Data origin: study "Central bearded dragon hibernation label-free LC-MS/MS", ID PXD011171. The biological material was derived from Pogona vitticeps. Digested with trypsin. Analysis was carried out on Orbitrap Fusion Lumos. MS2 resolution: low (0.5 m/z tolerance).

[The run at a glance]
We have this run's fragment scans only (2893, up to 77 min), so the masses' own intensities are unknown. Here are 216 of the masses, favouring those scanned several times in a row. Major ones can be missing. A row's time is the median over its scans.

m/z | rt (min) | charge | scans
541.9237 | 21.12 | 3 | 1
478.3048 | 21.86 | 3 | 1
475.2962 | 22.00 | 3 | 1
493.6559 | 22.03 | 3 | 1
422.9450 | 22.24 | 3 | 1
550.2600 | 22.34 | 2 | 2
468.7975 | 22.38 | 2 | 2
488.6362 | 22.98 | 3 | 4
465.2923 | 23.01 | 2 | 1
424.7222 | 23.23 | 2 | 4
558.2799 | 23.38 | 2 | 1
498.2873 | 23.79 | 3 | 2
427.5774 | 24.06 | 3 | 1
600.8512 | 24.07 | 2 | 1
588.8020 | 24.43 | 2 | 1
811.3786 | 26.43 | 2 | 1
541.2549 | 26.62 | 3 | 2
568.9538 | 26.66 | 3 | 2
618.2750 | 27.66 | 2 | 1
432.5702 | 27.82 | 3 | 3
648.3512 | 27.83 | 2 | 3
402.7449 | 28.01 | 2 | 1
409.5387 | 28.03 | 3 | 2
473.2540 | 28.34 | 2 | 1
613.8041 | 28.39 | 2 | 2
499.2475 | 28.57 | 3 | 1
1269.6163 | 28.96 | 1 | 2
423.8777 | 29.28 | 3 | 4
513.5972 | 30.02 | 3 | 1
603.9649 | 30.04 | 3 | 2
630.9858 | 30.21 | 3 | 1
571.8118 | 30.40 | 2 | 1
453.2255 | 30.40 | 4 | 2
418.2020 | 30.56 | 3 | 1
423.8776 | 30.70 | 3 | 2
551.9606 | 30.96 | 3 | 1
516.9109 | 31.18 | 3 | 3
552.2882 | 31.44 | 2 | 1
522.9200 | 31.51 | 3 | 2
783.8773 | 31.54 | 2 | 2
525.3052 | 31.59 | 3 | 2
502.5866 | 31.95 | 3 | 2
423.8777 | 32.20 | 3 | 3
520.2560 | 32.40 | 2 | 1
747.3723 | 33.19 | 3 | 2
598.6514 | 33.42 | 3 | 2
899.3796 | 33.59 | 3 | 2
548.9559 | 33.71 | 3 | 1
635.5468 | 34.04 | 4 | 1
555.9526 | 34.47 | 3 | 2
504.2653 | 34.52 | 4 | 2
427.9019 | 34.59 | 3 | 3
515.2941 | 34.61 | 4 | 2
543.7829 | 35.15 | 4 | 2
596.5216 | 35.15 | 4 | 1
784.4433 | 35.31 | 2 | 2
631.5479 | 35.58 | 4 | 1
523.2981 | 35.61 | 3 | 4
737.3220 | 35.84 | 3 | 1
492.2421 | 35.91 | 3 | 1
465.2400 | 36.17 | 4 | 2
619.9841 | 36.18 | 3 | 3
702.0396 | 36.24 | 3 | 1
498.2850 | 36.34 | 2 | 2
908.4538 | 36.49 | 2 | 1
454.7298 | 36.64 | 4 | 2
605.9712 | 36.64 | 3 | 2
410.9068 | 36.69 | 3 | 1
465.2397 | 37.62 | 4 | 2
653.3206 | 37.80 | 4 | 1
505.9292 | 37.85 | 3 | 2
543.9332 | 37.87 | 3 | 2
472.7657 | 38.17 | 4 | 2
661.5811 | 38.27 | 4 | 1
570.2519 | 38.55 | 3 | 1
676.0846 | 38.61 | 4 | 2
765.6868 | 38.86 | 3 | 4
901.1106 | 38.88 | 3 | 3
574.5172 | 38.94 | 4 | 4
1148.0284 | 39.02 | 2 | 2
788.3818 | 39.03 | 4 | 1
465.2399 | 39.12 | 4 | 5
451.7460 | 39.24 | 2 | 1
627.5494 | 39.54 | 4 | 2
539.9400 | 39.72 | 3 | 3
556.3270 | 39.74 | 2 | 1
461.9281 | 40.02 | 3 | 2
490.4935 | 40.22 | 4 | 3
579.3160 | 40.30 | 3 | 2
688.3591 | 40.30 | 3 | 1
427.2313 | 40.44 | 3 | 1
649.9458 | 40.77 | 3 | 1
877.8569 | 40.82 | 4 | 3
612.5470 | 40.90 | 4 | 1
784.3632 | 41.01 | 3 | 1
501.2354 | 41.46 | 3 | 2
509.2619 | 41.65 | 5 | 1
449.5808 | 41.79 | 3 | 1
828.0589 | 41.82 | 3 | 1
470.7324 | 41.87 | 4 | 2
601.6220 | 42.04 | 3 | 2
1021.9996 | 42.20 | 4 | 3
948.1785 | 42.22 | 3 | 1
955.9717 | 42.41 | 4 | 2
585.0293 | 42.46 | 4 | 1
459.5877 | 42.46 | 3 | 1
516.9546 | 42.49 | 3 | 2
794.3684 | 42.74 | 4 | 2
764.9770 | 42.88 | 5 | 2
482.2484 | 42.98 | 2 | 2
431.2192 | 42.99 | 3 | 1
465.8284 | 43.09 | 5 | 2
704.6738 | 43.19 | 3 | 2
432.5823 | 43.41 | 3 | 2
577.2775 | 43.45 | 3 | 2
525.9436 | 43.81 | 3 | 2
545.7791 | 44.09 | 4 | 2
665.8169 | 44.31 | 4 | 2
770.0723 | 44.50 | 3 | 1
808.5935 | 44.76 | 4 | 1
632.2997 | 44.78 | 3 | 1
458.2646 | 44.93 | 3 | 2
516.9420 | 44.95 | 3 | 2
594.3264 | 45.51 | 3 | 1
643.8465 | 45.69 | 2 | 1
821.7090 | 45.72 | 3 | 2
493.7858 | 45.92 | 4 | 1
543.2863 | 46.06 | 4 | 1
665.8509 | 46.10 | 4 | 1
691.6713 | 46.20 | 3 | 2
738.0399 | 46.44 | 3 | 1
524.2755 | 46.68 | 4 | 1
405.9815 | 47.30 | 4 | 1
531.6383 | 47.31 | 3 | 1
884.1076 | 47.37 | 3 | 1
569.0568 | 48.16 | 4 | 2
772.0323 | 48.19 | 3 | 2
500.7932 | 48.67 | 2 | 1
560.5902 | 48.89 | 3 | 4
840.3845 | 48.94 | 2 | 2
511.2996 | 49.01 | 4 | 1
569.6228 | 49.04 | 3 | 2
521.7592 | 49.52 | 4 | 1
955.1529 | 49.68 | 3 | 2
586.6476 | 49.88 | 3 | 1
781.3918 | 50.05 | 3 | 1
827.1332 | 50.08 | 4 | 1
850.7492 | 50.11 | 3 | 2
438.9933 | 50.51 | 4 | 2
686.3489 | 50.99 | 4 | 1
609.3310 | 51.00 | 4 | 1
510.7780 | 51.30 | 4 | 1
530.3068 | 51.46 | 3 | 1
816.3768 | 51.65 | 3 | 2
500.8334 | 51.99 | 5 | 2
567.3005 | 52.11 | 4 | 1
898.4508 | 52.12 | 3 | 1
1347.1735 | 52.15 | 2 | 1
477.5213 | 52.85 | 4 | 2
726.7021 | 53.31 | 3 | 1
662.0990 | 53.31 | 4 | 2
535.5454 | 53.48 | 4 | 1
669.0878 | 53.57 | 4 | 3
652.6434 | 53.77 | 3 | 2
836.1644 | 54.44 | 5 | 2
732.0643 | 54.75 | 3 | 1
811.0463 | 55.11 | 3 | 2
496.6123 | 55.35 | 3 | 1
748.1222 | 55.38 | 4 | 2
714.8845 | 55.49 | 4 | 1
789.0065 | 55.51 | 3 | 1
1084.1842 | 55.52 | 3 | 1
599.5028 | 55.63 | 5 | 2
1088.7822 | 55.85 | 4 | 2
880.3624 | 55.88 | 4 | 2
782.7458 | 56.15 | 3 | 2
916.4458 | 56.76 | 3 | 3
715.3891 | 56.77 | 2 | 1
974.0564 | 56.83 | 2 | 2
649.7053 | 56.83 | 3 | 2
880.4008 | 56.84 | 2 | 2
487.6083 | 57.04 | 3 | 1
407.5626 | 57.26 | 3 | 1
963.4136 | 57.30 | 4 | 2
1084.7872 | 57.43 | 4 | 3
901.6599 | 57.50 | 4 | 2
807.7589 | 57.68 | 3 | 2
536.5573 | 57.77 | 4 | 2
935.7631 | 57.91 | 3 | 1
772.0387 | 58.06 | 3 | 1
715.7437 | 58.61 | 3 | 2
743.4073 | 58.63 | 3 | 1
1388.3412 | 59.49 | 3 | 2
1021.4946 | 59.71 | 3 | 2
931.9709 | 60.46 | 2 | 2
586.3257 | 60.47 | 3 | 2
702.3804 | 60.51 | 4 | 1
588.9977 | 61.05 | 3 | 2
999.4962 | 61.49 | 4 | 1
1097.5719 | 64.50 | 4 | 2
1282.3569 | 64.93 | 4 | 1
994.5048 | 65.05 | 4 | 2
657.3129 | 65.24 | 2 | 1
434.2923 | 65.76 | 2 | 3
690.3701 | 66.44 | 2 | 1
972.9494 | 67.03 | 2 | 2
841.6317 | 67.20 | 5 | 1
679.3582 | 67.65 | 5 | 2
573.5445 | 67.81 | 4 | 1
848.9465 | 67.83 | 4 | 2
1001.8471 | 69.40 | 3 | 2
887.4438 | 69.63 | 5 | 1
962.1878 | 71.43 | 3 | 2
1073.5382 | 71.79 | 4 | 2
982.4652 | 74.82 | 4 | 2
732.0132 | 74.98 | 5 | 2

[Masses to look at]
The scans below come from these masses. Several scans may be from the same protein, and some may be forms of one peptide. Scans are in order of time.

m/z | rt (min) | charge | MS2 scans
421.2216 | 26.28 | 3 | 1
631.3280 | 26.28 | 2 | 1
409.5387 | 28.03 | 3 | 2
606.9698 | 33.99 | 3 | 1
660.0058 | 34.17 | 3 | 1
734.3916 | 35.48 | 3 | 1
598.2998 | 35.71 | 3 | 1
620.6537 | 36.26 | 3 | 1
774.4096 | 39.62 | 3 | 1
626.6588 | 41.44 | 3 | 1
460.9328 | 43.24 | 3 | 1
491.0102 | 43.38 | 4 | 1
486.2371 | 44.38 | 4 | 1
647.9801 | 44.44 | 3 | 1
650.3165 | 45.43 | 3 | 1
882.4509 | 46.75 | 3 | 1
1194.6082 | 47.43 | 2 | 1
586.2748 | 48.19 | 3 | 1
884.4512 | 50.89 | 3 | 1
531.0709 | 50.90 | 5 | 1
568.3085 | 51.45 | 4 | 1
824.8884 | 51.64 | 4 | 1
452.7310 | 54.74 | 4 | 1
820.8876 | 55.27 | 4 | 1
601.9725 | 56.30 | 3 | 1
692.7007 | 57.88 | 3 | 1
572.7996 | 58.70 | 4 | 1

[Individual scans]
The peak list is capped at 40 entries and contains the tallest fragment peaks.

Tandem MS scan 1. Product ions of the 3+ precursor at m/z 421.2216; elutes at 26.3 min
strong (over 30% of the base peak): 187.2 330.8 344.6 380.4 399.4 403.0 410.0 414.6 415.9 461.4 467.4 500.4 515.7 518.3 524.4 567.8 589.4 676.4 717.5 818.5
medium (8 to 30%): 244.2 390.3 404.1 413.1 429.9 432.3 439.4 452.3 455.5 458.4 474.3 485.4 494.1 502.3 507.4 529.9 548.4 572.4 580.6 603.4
Peak assignments: 502.3 [y4]; 603.4 [y5 +T]; 717.5 [y6 +N]; 818.5 [y7 +T]; 410.0 [y7^2+]; 467.4 [y8^2+ +D]; 524.4 [y9^2+ +N]; 580.6 [y10^2+ +L]; 458.4 [y8-H2O^2+]; 187.2 [a2]
Ranking:
1) TLNDTNTQRAK [0.99]
From: Myosin-6 (LOC110087834, A0ABM5EJ37)

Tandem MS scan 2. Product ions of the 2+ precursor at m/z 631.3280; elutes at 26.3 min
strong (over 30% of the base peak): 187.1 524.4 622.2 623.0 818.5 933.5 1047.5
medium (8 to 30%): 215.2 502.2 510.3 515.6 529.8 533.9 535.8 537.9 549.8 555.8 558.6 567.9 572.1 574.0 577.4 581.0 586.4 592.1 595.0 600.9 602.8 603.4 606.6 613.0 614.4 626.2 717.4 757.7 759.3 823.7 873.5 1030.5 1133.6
The same neutral mass as scan 1, at another charge and at about the same time. The peaks in common include that scan's y4, y5, y6, y7, y9^2+ and y10^2+.
Peak assignments: 502.2 [y4]; 603.4 [y5 +T]; 717.4 [y6 +N]; 818.5 [y7 +T]; 933.5 [y8 +D]; 1047.5 [y9 +N]; 524.4 [y9^2+]; 581.0 [y10^2+ +L]; 215.2 [b2 +TL]; 586.4 [y5-NH3]; 1030.5 [y9-NH3]; 187.1 [a2]; 622.2 [precursor-H2O^2+]
Ranking:
1) TLNDTNTQRAK [0.99]
From: Myosin-6 (LOC110087834, A0ABM5EJ37)

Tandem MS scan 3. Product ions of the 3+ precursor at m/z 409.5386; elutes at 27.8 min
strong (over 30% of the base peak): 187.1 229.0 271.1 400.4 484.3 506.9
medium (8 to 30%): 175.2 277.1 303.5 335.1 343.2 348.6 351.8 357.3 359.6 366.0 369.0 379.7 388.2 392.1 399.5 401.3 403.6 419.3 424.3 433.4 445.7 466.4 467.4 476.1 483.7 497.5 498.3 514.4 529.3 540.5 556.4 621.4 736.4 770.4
Peak assignments: 277.1 [y2 +EE]; 392.1 [y3 +D]; 529.3 [y4 +H]; 770.4 [y6 +KL]; 506.9 [y9^2+ +GGK]; 556.4 [y10^2+ +V]; 229.0 [b5^2+]; 476.1 [b9^2+]; 540.5 [b10^2+ +E]; 187.1 [a2]
Ranking:
1) DVGGKKLHDEE [0.99]
From: Myosin-6 (LOC110087834, A0ABM5EJ37)

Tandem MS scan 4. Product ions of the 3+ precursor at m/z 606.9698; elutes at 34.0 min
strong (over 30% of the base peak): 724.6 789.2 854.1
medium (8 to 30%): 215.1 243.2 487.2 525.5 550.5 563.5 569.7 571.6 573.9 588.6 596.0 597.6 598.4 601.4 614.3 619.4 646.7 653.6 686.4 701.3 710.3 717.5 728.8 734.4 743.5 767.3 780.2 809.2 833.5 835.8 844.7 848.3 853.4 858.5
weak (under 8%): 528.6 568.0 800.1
Peak assignments: 619.4 [y5]; 734.4 [y6 +D]; 848.3 [y7 +N]; 724.6 [y12^2+]; 789.2 [y13^2+ +E]; 853.4 [y14^2+ +E]; 243.2 [b2 +LE]; 858.5 [b7]; 215.1 [a2]
Ranking:
1) LEETQRTLNDTNTQR [0.99]
From: Myosin-6 (LOC110087834, A0ABM5EJ37)

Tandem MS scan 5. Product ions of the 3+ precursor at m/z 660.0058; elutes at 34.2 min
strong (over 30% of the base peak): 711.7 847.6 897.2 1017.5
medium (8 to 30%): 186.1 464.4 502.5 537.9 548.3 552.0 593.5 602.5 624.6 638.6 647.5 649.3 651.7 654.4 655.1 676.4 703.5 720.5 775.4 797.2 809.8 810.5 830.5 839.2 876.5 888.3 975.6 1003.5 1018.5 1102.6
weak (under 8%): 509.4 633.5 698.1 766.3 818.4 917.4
Peak assignments: 548.3 [y5]; 676.4 [y6 +Q]; 775.4 [y7 +V]; 876.5 [y8 +T]; 975.6 [y9 +V]; 797.2 [y15^2+]; 847.6 [y16^2+ +T]; 897.2 [y17^2+ +V]; 186.1 [b2 +GK]; 1003.5 [b10]; 502.5 [b10^2+]; 1102.6 [b11 +V]; 552.0 [b11^2+]; 602.5 [b12^2+ +T]; 651.7 [b13^2+ +V]; 766.3 [b15^2+ +QT]; 593.5 [b12-H2O^2+]; 888.3 [b17^2+ or y17-H2O^2+]; 654.4 [precursor-H2O^3+]
Ranking:
1) GKVTSREGGMVTVQTENGK [0.99]
From: Myosin-6 (LOC110087834, A0ABM5EJ37)

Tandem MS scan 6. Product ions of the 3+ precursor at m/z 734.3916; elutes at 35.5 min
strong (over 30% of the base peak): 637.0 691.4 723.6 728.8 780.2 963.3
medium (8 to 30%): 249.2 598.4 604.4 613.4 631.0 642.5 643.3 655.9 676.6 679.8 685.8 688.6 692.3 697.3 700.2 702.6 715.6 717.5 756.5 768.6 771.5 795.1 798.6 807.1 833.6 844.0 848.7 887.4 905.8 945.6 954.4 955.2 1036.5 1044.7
Peak assignments: 613.4 [y5]; 798.6 [y7 +GK]; 945.6 [y8 +F]; 631.0 [y11^2+ +SNN]; 723.6 [y13^2+ +GK]; 780.2 [y14^2+ +L]; 848.7 [y15^2+ +H]; 905.8 [y16^2+ +N]; 604.4 [y16^3+]; 963.3 [y17^2+ +D]; 642.5 [y17^3+]; 1044.7 [y18^2+ +Y]; 756.5 [b6]; 702.6 [b12^2+]; 795.1 [b14^2+ +GK]; 249.2 [a2]; 685.8 [b18^3+ or y12-H2O^2+]
Ranking:
1) LYDNHLGKSNNFGKPRNVK [0.99]
From: Myosin-6 (LOC110087834, A0ABM5EJ37)

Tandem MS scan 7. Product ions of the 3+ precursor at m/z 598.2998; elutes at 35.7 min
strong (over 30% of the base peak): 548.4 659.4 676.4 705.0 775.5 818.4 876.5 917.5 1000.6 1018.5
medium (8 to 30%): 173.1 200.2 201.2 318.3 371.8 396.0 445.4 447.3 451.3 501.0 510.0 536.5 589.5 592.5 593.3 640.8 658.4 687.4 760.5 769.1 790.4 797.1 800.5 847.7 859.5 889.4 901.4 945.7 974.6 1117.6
Relative to scan 5, this peptide measures about 185.12 Da lighter. Recurring here: that scan's y5, y6, y7, y8, y15^2+ and y16^2+. Moved by the same mass, divided by the ion's charge: scan 5's b10 to 818.4 (b8 here), b11 to 917.5 (b9 here), b12^2+ to 510.0 (b10^2+ here).
Peak assignments: 318.3 [y3 +NGK]; 447.3 [y4 +E]; 548.4 [y5 +T]; 676.4 [y6 +Q]; 775.5 [y7 +V]; 876.5 [y8 +T]; 797.1 [y15^2+]; 847.7 [y16^2+ +T]; 687.4 [b7]; 818.4 [b8 +M]; 917.5 [b9 +V]; 1018.5 [b10 +T]; 510.0 [b10^2+]; 1117.6 [b11 +V]; 658.4 [y6-H2O]; 859.5 [y8-NH3]; 800.5 [b8-H2O]; 1000.6 [b10-H2O]; 501.0 [b10-H2O^2+]; 173.1 [a2]; 659.4 [y6-NH3 or a7]; 592.5 [precursor-H2O^3+]
Ranking:
1) VTSREGGMVTVQTENGK [0.99]
From: Myosin-6 (LOC110087834, A0ABM5EJ37)

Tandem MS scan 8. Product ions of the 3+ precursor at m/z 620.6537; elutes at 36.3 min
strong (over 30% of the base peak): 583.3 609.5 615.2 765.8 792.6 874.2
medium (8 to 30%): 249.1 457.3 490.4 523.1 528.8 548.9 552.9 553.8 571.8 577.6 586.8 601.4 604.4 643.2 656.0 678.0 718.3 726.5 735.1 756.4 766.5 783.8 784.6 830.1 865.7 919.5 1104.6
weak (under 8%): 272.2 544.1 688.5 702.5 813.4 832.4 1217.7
Against scan 6, this peptide measures about 341.21 Da lighter. Recurring here: that scan's b6 and b12^2+. Shifted by that mass, divided by the ion's charge: scan 6's y5 to 272.2 (y2 here), y7 to 457.3 (y4 here), y8 to 604.4 (y5 here), y13^2+ to 552.9 (y10^2+ here), y14^2+ to 609.5 (y11^2+ here).
Peak assignments: 272.2 [y2 +PR]; 457.3 [y4 +GK]; 604.4 [y5 +F]; 718.3 [y6 +N]; 832.4 [y7 +N]; 919.5 [y8 +S]; 1104.6 [y10 +GK]; 552.9 [y10^2+]; 1217.7 [y11 +L]; 609.5 [y11^2+]; 678.0 [y12^2+ +H]; 735.1 [y13^2+ +N]; 490.4 [y13^3+]; 792.6 [y14^2+ +D]; 528.8 [y14^3+]; 874.2 [y15^2+ +Y]; 583.3 [y15^3+]; 643.2 [b5]; 756.4 [b6 +L]; 813.4 [b7 +G]; 571.8 [b10^2+ +KSN]; 702.5 [b12^2+ +NF]; 544.1 [y10-H2O^2+]; 249.1 [a2]
Ranking:
1) LYDNHLGKSNNFGKPR [0.99]
From: Myosin-6 (LOC110087834, A0ABM5EJ37)

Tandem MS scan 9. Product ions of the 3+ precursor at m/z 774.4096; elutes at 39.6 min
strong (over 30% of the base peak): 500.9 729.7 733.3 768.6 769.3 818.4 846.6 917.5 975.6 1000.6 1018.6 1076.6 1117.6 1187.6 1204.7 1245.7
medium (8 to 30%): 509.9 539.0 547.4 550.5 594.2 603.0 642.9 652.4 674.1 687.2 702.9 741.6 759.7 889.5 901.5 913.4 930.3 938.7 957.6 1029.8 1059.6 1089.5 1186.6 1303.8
Compared with scan 7, this peptide measures about 528.33 Da heavier. The peaks in common include that scan's b8, b9, b10, b10^2+ and b11. Shifted by that mass: scan 7's y3 to 846.6 (y8 here), y4 to 975.6 (y9 here), y5 to 1076.6 (y10 here), y6 to 1204.7 (y11 here), y7 to 1303.8 (y12 here).
Peak assignments: 547.4 [y5]; 846.6 [y8 +NGK]; 975.6 [y9 +E]; 1076.6 [y10 +T]; 539.0 [y10^2+]; 1204.7 [y11 +Q]; 603.0 [y11^2+]; 1303.8 [y12 +V]; 652.4 [y12^2+]; 702.9 [y13^2+ +T]; 741.6 [y21^3+]; 818.4 [b8]; 917.5 [b9 +V]; 1018.6 [b10 +T]; 509.9 [b10^2+]; 1117.6 [b11 +V]; 1245.7 [b12 +Q]; 674.1 [b13^2+ +T]; 938.7 [b18^2+]; 957.6 [y9-H2O]; 1059.6 [y10-NH3]; 1186.6 [y11-H2O]; 1000.6 [b10-H2O]; 550.5 [b11-H2O^2+]; 1029.8 [b20-H2O^2+]; 889.5 [a9]; 768.6 [precursor-H2O^3+]
Ranking:
1) VTSREGGMVTVQTENGKTVTVK [0.90]
From: Myosin-6 (LOC110087834, A0ABM5EJ37)

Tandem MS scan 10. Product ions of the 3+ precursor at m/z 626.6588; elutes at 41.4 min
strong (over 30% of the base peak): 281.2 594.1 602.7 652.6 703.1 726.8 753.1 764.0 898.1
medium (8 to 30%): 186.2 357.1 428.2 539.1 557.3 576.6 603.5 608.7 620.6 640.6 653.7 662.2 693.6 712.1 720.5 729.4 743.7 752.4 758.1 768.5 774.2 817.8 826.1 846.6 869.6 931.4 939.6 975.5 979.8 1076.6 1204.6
Compared with scan 9, the neutral mass is about 443.25 Da lighter. Recurring here: scan 9's y9, y10, y10^2+, y11, y12^2+ and y13^2+.
Peak assignments: 975.5 [y9]; 1076.6 [y10 +T]; 539.1 [y10^2+]; 1204.6 [y11 +Q]; 652.6 [y12^2+ +V]; 703.1 [y13^2+ +T]; 752.4 [y14^2+ +V]; 817.8 [y15^2+ +M]; 428.2 [y4-H2O]; 357.1 [b4-H2O]; 557.3 [b6-H2O]; 602.7 [y11^2+ or b12^2+]; 846.6 [y8 or y16^2+]
Ranking:
1) EGGMVTVQTENGKTVTVK [0.90]
From: Myosin-6 (LOC110087834, A0ABM5EJ37)

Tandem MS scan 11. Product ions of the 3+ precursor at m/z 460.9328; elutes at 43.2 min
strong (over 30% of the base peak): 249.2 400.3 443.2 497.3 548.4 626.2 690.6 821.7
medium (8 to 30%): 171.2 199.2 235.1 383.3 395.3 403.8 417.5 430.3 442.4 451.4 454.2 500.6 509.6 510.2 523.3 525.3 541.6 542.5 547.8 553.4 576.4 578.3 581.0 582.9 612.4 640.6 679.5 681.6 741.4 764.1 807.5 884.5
Peak assignments: 400.3 [y3 +PQR]; 497.3 [y4 +P]; 249.2 [y4^2+]; 612.4 [y5 +D]; 741.4 [y6 +E]; 171.2 [b3^2+ +VKI]; 454.2 [b4 +L]; 640.6 [b6 +SV]; 884.5 [b8 +ED]; 443.2 [b8^2+]; 383.3 [y3-NH3]; 523.3 [b5-H2O]
Ranking:
1) VKILSVEDPPQR [0.99]
From: Electron transfer flavoprotein subunit beta (ETFB, A0ABM5ET46)

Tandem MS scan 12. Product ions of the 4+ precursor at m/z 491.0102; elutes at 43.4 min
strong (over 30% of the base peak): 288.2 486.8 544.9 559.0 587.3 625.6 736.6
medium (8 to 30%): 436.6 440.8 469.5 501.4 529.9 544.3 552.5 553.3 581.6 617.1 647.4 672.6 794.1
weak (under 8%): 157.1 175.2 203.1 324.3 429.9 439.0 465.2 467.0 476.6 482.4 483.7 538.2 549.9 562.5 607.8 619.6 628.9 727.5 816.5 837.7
Peak assignments: 288.2 [y2 +LR]; 647.4 [y5 +PFD]; 324.3 [y5^2+]; 552.5 [y9^2+]; 617.1 [y10^2+ +E]; 501.4 [y12^3+ +RL]; 587.3 [y14^3+ +KE]; 625.6 [y15^3+ +D]; 203.1 [b2 +SD]; 429.9 [b7^2+]; 837.7 [b14^2+]; 559.0 [b14^3+]; 544.3 [y13^3+ or y9-NH3^2+]; 486.8 [precursor-H2O^4+]
Ranking:
1) SDKERLEAQTRPFDLR [0.99]
From: Myosin-6 (LOC110087834, A0ABM5EJ37)

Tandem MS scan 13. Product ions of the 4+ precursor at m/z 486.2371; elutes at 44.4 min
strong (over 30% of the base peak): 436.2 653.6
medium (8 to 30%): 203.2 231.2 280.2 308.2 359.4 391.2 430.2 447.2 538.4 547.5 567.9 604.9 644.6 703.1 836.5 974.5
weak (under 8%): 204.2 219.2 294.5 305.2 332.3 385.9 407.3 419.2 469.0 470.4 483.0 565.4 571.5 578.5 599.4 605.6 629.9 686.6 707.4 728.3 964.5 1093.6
Peak assignments: 332.3 [y3 +KGK]; 578.5 [y5 +FV]; 707.4 [y6 +E]; 836.5 [y7 +E]; 964.5 [y8 +K]; 483.0 [y8^2+]; 1093.6 [y9 +E]; 547.5 [y9^2+]; 604.9 [y10^2+ +D]; 653.6 [y11^2+ +P]; 436.2 [y11^3+]; 703.1 [y12^2+ +V]; 231.2 [b2 +TE]; 391.2 [b3 +C[Carbamidomethyl]]; 644.6 [y11-H2O^2+]; 203.2 [a2]; 538.4 [b4 or y9-H2O^2+]
Ranking:
1) TEC[Carbamidomethyl]FVPDEKEEFVKGK [0.99]
From: Myosin-6 (LOC110087834, A0ABM5EJ37)

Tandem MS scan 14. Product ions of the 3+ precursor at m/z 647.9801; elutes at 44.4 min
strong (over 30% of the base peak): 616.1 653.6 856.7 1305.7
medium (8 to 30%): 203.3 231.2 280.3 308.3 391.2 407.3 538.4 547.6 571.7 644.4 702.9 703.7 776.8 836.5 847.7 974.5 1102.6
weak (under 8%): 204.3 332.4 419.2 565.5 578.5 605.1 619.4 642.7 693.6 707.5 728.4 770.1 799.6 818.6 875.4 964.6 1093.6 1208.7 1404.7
The same neutral mass as scan 13, at another charge and at about the same time. The peaks in common include that scan's y6, y7, y8, y9, y9^2+, y10^2+, y11^2+ and y12^2+.
Peak assignments: 332.4 [y3 +KGK]; 578.5 [y5 +FV]; 707.5 [y6 +E]; 836.5 [y7 +E]; 964.6 [y8 +K]; 1093.6 [y9 +E]; 547.6 [y9^2+]; 1208.7 [y10 +D]; 605.1 [y10^2+]; 1305.7 [y11 +P]; 653.6 [y11^2+]; 1404.7 [y12 +V]; 702.9 [y12^2+]; 776.8 [y13^2+ +F]; 856.7 [y14^2+ +C[Carbamidomethyl]]; 571.7 [y14^3+]; 231.2 [b2 +TE]; 391.2 [b3 +C[Carbamidomethyl]]; 818.6 [y7-H2O]; 644.4 [y11-H2O^2+]; 847.7 [y14-H2O^2+]; 619.4 [b5-H2O]; 203.3 [a2]; 538.4 [b4 or y9-H2O^2+]
Ranking:
1) TEC[Carbamidomethyl]FVPDEKEEFVKGK [0.99]
From: Myosin-6 (LOC110087834, A0ABM5EJ37)

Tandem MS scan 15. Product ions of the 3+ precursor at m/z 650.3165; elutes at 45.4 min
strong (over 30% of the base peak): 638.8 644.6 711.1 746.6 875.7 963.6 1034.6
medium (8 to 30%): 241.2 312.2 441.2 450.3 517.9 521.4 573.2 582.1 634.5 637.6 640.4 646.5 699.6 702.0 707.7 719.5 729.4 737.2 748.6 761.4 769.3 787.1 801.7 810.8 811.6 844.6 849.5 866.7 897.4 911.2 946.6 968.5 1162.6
Peak assignments: 450.3 [y3 +KFR]; 521.4 [y4 +A]; 634.5 [y5 +L]; 748.6 [y6 +N]; 849.5 [y7 +T]; 963.6 [y8 +N]; 1034.6 [y9 +A]; 517.9 [y9^2+]; 1162.6 [y10 +Q]; 582.1 [y10^2+]; 646.5 [y11^2+ +E]; 711.1 [y12^2+ +E]; 746.6 [y13^2+ +A]; 810.8 [y14^2+ +E]; 875.7 [y15^2+ +E]; 911.2 [y16^2+ +A]; 946.6 [y8-NH3]; 702.0 [y12-H2O^2+]; 312.2 [b3-NH3]; 441.2 [b4-NH3]; 640.4 [b6-H2O]; 769.3 [b7-H2O]; 897.4 [b8-H2O]; 968.5 [b9-H2O]; 644.6 [precursor-H2O^3+]
Ranking:
1) QAEEAEEQANTNLAKFR [0.99]
From: Myosin-6 (LOC110087834, A0ABM5EJ37)

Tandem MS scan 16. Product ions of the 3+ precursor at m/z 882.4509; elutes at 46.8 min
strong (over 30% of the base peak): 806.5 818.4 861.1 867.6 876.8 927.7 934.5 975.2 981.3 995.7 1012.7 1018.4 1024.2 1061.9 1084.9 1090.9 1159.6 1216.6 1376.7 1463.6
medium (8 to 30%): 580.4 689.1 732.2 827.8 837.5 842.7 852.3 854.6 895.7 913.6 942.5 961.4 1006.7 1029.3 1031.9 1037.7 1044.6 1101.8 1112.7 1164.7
Peak assignments: 806.5 [y6]; 934.5 [y7 +Q]; 1159.6 [y9 +PQ]; 1216.6 [y10 +G]; 1376.7 [y11 +C[Carbamidomethyl]]; 689.1 [y11^2+]; 1463.6 [y12 +S]; 732.2 [y12^2+]; 981.3 [y17^2+]; 913.6 [b8]; 1012.7 [b9 +V]; 895.7 [b8-H2O]; 1164.7 [b11-H2O]; 580.4 [y9^2+ or b5-H2O]; 876.8 [precursor-H2O^3+]
Ranking:
1) EKKLVSEVVAVSC[Carbamidomethyl]GPQQC[Carbamidomethyl]QETIR [0.90]
From: Electron transfer flavoprotein subunit beta (ETFB, A0ABM5ET46)

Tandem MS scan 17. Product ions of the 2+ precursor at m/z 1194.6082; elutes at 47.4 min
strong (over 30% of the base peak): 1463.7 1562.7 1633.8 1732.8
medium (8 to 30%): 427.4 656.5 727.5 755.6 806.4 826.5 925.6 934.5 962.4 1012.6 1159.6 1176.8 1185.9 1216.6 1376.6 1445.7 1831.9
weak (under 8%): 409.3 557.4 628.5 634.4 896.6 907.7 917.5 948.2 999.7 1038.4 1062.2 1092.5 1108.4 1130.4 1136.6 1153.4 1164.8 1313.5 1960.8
Against scan 16, the neutral mass is about 257.13 Da lighter. Recurring here: scan 16's y6, y7, y9, y10, y11 and y12. Shifted by that mass: scan 16's b8 to 656.5 (b6 here), b9 to 755.6 (b7 here).
Peak assignments: 806.4 [y6]; 934.5 [y7 +Q]; 1159.6 [y9 +PQ]; 1216.6 [y10 +G]; 1376.6 [y11 +C[Carbamidomethyl]]; 1463.7 [y12 +S]; 1562.7 [y13 +V]; 1633.8 [y14 +A]; 1732.8 [y15 +V]; 1831.9 [y16 +V]; 1960.8 [y17 +E]; 557.4 [b5]; 656.5 [b6 +V]; 755.6 [b7 +V]; 826.5 [b8 +A]; 925.6 [b9 +V]; 1012.6 [b10 +S]; 917.5 [y7-NH3]; 1445.7 [y12-H2O]; 907.7 [b9-H2O]; 727.5 [a7]; 1185.9 [precursor-H2O^2+]
Ranking:
1) KLVSEVVAVSC[Carbamidomethyl]GPQQC[Carbamidomethyl]QETIR [0.99]
From: Electron transfer flavoprotein subunit beta (ETFB, A0ABM5ET46)

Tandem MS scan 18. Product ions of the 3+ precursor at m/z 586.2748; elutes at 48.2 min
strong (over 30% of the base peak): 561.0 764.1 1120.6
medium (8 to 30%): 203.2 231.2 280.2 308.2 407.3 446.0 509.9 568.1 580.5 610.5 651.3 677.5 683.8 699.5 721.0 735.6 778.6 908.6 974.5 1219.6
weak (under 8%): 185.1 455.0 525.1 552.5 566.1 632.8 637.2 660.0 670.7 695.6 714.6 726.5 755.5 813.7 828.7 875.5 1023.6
Relative to scan 14, this peptide measures about 185.12 Da lighter. Recurring here: scan 14's b2. Shifted by that mass, divided by the ion's charge: that scan's y7 to 651.3 (y5 here), y9 to 908.6 (y7 here), y9^2+ to 455.0 (y7^2+ here), y10 to 1023.6 (y8 here), y11 to 1120.6 (y9 here).
Peak assignments: 651.3 [y5]; 908.6 [y7 +EK]; 455.0 [y7^2+]; 1023.6 [y8 +D]; 1120.6 [y9 +P]; 561.0 [y9^2+]; 1219.6 [y10 +V]; 610.5 [y10^2+]; 407.3 [y10^3+]; 683.8 [y11^2+ +F]; 764.1 [y12^2+ +C[Carbamidomethyl]]; 509.9 [y12^3+]; 828.7 [y13^2+ +E]; 231.2 [b2 +TE]; 637.2 [b5 +C[Carbamidomethyl]FV]; 446.0 [y7-H2O^2+]; 203.2 [a2]; 580.5 [precursor-H2O^3+]
Ranking:
1) TEC[Carbamidomethyl]FVPDEKEEFVK [0.99]
From: Myosin-6 (LOC110087834, A0ABM5EJ37)

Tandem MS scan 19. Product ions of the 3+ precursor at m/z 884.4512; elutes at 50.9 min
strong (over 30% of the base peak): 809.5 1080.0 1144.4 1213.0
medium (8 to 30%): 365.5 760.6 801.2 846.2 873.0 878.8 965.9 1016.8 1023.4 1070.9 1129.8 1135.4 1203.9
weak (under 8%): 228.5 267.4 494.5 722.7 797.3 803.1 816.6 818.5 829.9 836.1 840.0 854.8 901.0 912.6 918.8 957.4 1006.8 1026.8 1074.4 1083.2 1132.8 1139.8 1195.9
Peak assignments: 816.6 [y7]; 1016.8 [y9 +AE]; 1129.8 [y10 +I]; 801.2 [y14^2+]; 965.9 [y17^2+ +EAE]; 1023.4 [y18^2+ +D]; 1080.0 [y19^2+ +L]; 1144.4 [y20^2+ +E]; 1213.0 [y21^2+ +H]; 228.5 [b2 +VQ]; 494.5 [b4 +HE]; 722.7 [b6 +LD]; 818.5 [b14^2+]; 918.8 [b16^2+ +AE]; 1132.8 [b20^2+]; 1070.9 [y19-H2O^2+]; 1135.4 [y20-H2O^2+]; 1203.9 [y21-H2O^2+]; 365.5 [b3 or y6^2+]; 878.8 [precursor-H2O^3+]
Ranking:
1) VQHELDEAEERADIAESQVNKLK [0.99]
From: Myosin-6 (LOC110087834, A0ABM5EJ37)

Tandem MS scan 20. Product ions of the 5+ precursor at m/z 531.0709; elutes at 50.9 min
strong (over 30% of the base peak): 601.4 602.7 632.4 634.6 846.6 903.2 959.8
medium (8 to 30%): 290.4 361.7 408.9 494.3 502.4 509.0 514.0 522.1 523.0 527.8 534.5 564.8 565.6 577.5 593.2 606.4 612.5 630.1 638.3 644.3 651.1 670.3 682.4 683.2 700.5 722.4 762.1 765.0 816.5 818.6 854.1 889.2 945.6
The same neutral mass as scan 19, in a different charge state and at about the same time. Recurring here: that scan's b4, b6, b14^2+ and y7.
Peak assignments: 502.4 [y4]; 601.4 [y5 +V]; 816.5 [y7 +SQ]; 408.9 [y7^2+]; 945.6 [y8 +E]; 565.6 [y10^2+ +IA]; 534.5 [y14^3+]; 644.3 [y17^3+ +EAE]; 494.3 [b4]; 722.4 [b6 +LD]; 361.7 [b6^2+]; 762.1 [b13^2+]; 818.6 [b14^2+ +I]; 854.1 [b15^2+ +A]; 527.8 [precursor-H2O^5+]
Ranking:
1) VQHELDEAEERADIAESQVNKLK [0.99]
From: Myosin-6 (LOC110087834, A0ABM5EJ37)

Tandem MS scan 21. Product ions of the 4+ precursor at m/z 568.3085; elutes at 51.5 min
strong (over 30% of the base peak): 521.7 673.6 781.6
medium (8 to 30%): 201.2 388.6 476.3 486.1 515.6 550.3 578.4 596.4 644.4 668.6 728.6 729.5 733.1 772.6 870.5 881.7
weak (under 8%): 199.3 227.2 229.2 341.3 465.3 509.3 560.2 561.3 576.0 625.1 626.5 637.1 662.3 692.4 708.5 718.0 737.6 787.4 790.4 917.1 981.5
Peak assignments: 388.6 [y7^2+]; 576.0 [y10^2+ +FID]; 668.6 [y12^2+ +GQ]; 733.1 [y13^2+ +E]; 781.6 [y14^2+ +P]; 521.7 [y14^3+]; 881.7 [y16^2+ +SI]; 917.1 [y17^2+ +A]; 644.4 [y18^3+ +P]; 227.2 [b2 +IL]; 341.3 [b3 +N]; 509.3 [b5 +PA]; 596.4 [b6 +S]; 870.5 [b16^2+]; 772.6 [y14-H2O^2+]; 578.4 [b6-H2O]; 692.4 [b7-NH3]; 199.3 [a2]
Ranking:
1) ILNPASIPEGQFIDSRKGAEK [0.99]
From: Myosin-6 (LOC110087834, A0ABM5EJ37)

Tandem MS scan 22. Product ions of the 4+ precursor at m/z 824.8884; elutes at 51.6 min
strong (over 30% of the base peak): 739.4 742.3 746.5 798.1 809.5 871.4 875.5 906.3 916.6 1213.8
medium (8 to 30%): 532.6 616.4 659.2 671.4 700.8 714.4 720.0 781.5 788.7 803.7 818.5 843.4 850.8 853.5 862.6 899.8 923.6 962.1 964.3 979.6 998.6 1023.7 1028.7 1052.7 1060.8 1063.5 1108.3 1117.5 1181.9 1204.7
Peak assignments: 746.5 [y7]; 916.6 [y9 +GL]; 1063.5 [y10 +M[Oxidation]]; 906.3 [y17^2+]; 964.3 [y18^2+ +D]; 1028.7 [y19^2+ +E]; 720.0 [y20^3+ +T]; 1213.8 [y23^2+ +PDG]; 809.5 [y23^3+]; 962.1 [y27^3+]; 671.4 [b5]; 742.3 [b6 +A]; 871.4 [b7 +E]; 979.6 [b18^2+]; 1117.5 [b20^2+ +YL]; 1204.7 [y23-H2O^2+]; 853.5 [b7-H2O]; 843.4 [a7]
Ranking:
1) QREEQAEPDGTEDADKSAYLM[Oxidation]GLNSADLVK [0.90]
From: Myosin-6 (LOC110087834, A0ABM5EJ37)

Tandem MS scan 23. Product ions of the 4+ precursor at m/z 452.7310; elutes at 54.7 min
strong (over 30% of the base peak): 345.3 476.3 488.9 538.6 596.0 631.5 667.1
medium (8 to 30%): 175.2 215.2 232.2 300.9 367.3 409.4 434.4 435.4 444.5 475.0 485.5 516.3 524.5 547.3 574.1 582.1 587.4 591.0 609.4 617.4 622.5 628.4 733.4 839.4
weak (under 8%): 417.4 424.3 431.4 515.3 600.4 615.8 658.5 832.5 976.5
Peak assignments: 175.2 [y1 +R]; 232.2 [y2 +G]; 345.3 [y3 +L]; 476.3 [y4 +M]; 547.3 [y5 +A]; 733.4 [y7 +DA]; 367.3 [y7^2+]; 832.5 [y8 +V]; 485.5 [y9^2+ +H]; 591.0 [y11^2+ +PN]; 515.3 [b4]; 628.4 [b5 +I]; 839.4 [b7 +PN]; 976.5 [b8 +H]; 488.9 [b8^2+]; 538.6 [b9^2+ +V]; 596.0 [b10^2+ +D]; 631.5 [b11^2+ +A]; 667.1 [b12^2+ +A]; 215.2 [y2-NH3]; 622.5 [b11-H2O^2+]
Ranking:
1) DWRGIPNHVDAAMLGR [0.99]
From: Vitronectin isoform X1 (VTN, A0A6J0UEW2)

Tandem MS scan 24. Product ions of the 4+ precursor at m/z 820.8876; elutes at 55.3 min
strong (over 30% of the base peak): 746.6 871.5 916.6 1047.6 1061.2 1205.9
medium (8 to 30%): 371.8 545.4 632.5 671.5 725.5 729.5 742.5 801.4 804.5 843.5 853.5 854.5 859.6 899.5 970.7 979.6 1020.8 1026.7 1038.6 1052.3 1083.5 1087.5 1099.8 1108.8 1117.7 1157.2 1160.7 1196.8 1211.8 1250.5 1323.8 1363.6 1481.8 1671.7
Relative to scan 22, this peptide measures about 16.00 Da lighter. Recurring here: that scan's b5, b6, b7, b18^2+, b20^2+, y7 and y9. Shifted by that mass, divided by the ion's charge: that scan's y10 to 1047.6, y19^2+ to 1020.8, y23^2+ to 1205.9, y23^3+ to 804.5.
Peak assignments: 545.4 [y5]; 632.5 [y6 +S]; 746.6 [y7 +N]; 859.6 [y8 +L]; 916.6 [y9 +G]; 1047.6 [y10 +M]; 1160.7 [y11 +L]; 1323.8 [y12 +Y]; 1481.8 [y14 +SA]; 1020.8 [y19^2+]; 1099.8 [y21^2+ +GT]; 1157.2 [y22^2+ +D]; 1205.9 [y23^2+ +P]; 804.5 [y23^3+]; 671.5 [b5]; 742.5 [b6 +A]; 371.8 [b6^2+]; 871.5 [b7 +E]; 1083.5 [b9 +PD]; 1671.7 [b15]; 979.6 [b18^2+ +KSA]; 1061.2 [b19^2+ +Y]; 1117.7 [b20^2+ +L]; 1211.8 [b22^2+ +MG]; 729.5 [y7-NH3]; 899.5 [y9-NH3]; 1196.8 [y23-H2O^2+]; 725.5 [b6-NH3]; 853.5 [b7-H2O]; 854.5 [b7-NH3]; 970.7 [b18-H2O^2+]; 1108.8 [b20-H2O^2+]; 843.5 [a7]
Ranking:
1) QREEQAEPDGTEDADKSAYLMGLNSADLVK [0.98]
From: Myosin-6 (LOC110087834, A0ABM5EJ37)

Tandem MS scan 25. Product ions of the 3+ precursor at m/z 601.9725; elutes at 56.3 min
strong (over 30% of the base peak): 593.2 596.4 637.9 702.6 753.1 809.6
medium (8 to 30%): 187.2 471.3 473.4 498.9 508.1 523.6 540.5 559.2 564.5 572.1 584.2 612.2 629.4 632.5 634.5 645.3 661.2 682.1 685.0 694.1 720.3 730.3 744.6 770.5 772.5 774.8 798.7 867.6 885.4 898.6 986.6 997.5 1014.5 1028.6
Peak assignments: 471.3 [y4]; 634.5 [y5 +Y]; 885.4 [y7 +NH]; 1014.5 [y8 +E]; 508.1 [y8^2+]; 564.5 [y9^2+ +I]; 637.9 [y10^2+ +F]; 702.6 [y11^2+ +E]; 753.1 [y12^2+ +T]; 809.6 [y13^2+ +L]; 187.2 [b2 +AD]; 498.9 [y8-H2O^2+]
Ranking:
1) ADLTEFIENHYKAPR [0.99]
From: Cytochrome b-c1 complex subunit 1, mitochondrial (UQCRC1, A0A6J0TZD8)

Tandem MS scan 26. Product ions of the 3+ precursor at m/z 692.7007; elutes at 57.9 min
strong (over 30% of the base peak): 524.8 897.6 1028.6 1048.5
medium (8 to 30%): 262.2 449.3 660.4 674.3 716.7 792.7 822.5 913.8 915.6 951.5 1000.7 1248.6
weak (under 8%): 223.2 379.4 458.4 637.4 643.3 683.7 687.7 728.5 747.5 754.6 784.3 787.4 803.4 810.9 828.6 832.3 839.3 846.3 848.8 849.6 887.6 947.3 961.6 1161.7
Peak assignments: 262.2 [y2 +SR]; 637.4 [y5 +FID]; 822.5 [y7 +GQ]; 951.5 [y8 +E]; 1048.5 [y9 +P]; 524.8 [y9^2+]; 1161.7 [y10 +I]; 1248.6 [y11 +S]; 660.4 [b5]; 379.4 [b6^2+ +P]; 828.6 [b7 +A]; 915.6 [b8 +S]; 458.4 [b8^2+]; 1028.6 [b9 +I]; 747.5 [y6-H2O]; 643.3 [b5-NH3]; 897.6 [b8-H2O]; 449.3 [b8-H2O^2+]; 887.6 [a8]; 1000.7 [a9]
Ranking:
1) YRILNPASIPEGQFIDSR [0.99]
From: Myosin-6 (LOC110087834, A0ABM5EJ37)

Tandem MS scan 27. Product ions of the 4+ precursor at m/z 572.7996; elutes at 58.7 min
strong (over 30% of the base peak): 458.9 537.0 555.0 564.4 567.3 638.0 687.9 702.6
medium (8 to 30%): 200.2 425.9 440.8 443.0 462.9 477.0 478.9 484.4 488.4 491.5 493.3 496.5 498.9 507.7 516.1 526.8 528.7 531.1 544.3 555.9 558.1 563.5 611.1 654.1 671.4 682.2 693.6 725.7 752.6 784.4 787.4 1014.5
Peak assignments: 564.4 [y9^2+]; 687.9 [y17^3+]; 725.7 [y18^3+ +L]; 671.4 [b6]; 784.4 [b7 +L]; 200.2 [a2]; 507.7 [b9^2+ or y8^2+]; 638.0 [y10^2+ or b11^2+]; 693.6 [b12-H2O^2+ or y11-H2O^2+]; 702.6 [y11^2+ or b12^2+]; 1014.5 [y8 or b9]
Ranking:
1) NLTRADLTEFIENHYKAPR [0.99]
From: Cytochrome b-c1 complex subunit 1, mitochondrial (UQCRC1, A0A6J0TZD8)

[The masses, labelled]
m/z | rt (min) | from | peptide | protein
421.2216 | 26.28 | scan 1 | TLNDTNTQRAK | Myosin-6 (A0ABM5EJ37)
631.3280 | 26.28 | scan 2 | TLNDTNTQRAK | Myosin-6 (A0ABM5EJ37)
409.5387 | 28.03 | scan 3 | DVGGKKLHDEE | Myosin-6 (A0ABM5EJ37)
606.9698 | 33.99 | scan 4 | LEETQRTLNDTNTQR | Myosin-6 (A0ABM5EJ37)
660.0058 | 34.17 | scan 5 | GKVTSREGGMVTVQTENGK | Myosin-6 (A0ABM5EJ37)
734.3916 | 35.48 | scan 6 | LYDNHLGKSNNFGKPRNVK | Myosin-6 (A0ABM5EJ37)
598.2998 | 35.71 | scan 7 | VTSREGGMVTVQTENGK | Myosin-6 (A0ABM5EJ37)
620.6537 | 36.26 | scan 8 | LYDNHLGKSNNFGKPR | Myosin-6 (A0ABM5EJ37)
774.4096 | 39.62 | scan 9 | VTSREGGMVTVQTENGKTVTVK | Myosin-6 (A0ABM5EJ37)
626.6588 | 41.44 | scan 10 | EGGMVTVQTENGKTVTVK | Myosin-6 (A0ABM5EJ37)
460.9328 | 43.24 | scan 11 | VKILSVEDPPQR | ETFB
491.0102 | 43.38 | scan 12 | SDKERLEAQTRPFDLR | Myosin-6 (A0ABM5EJ37)
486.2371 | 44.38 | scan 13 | TEC[Carbamidomethyl]FVPDEKEEFVKGK | Myosin-6 (A0ABM5EJ37)
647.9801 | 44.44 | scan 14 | TEC[Carbamidomethyl]FVPDEKEEFVKGK | Myosin-6 (A0ABM5EJ37)
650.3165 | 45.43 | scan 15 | QAEEAEEQANTNLAKFR | Myosin-6 (A0ABM5EJ37)
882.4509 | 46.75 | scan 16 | EKKLVSEVVAVSC[Carbamidomethyl]GPQQC[Carbamidomethyl]QETIR | ETFB
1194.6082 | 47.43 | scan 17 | KLVSEVVAVSC[Carbamidomethyl]GPQQC[Carbamidomethyl]QETIR | ETFB
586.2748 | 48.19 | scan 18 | TEC[Carbamidomethyl]FVPDEKEEFVK | Myosin-6 (A0ABM5EJ37)
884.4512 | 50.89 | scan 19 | VQHELDEAEERADIAESQVNKLK | Myosin-6 (A0ABM5EJ37)
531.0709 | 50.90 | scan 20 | VQHELDEAEERADIAESQVNKLK | Myosin-6 (A0ABM5EJ37)
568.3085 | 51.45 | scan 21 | ILNPASIPEGQFIDSRKGAEK | Myosin-6 (A0ABM5EJ37)
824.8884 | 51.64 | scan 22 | QREEQAEPDGTEDADKSAYLM[Oxidation]GLNSADLVK | Myosin-6 (A0ABM5EJ37)
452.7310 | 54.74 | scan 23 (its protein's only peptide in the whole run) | DWRGIPNHVDAAMLGR | VTN (rests on one peptide)
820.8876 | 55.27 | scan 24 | QREEQAEPDGTEDADKSAYLMGLNSADLVK | Myosin-6 (A0ABM5EJ37)
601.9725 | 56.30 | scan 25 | ADLTEFIENHYKAPR | UQCRC1
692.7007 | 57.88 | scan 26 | YRILNPASIPEGQFIDSR | Myosin-6 (A0ABM5EJ37)
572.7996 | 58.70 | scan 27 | NLTRADLTEFIENHYKAPR | UQCRC1

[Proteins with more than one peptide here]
- Scans 1, 2, 3, 4, 5, 6, 7, 8, 9, 10, 12, 13, 14, 15, 18, 19, 20, 21, 22, 24 and 26: 17 peptides of Myosin-6 (LOC110087834, A0ABM5EJ37). These scans cover residues 19-72, 368-397, 552-570, 724-746, 1265-1281, 1883-1899, 1901-1923 and 1928-1938 of its 1938 residues.
- Scans 11, 16 and 17: 3 peptides of Electron transfer flavoprotein subunit beta (ETFB, A0ABM5ET46). These scans cover residues 56-78 and 224-235 of its 257 residues.
- Scans 25 and 27: 2 peptides of Cytochrome b-c1 complex subunit 1, mitochondrial (UQCRC1, A0A6J0TZD8). These scans cover residues 212-230 of its 481 residues.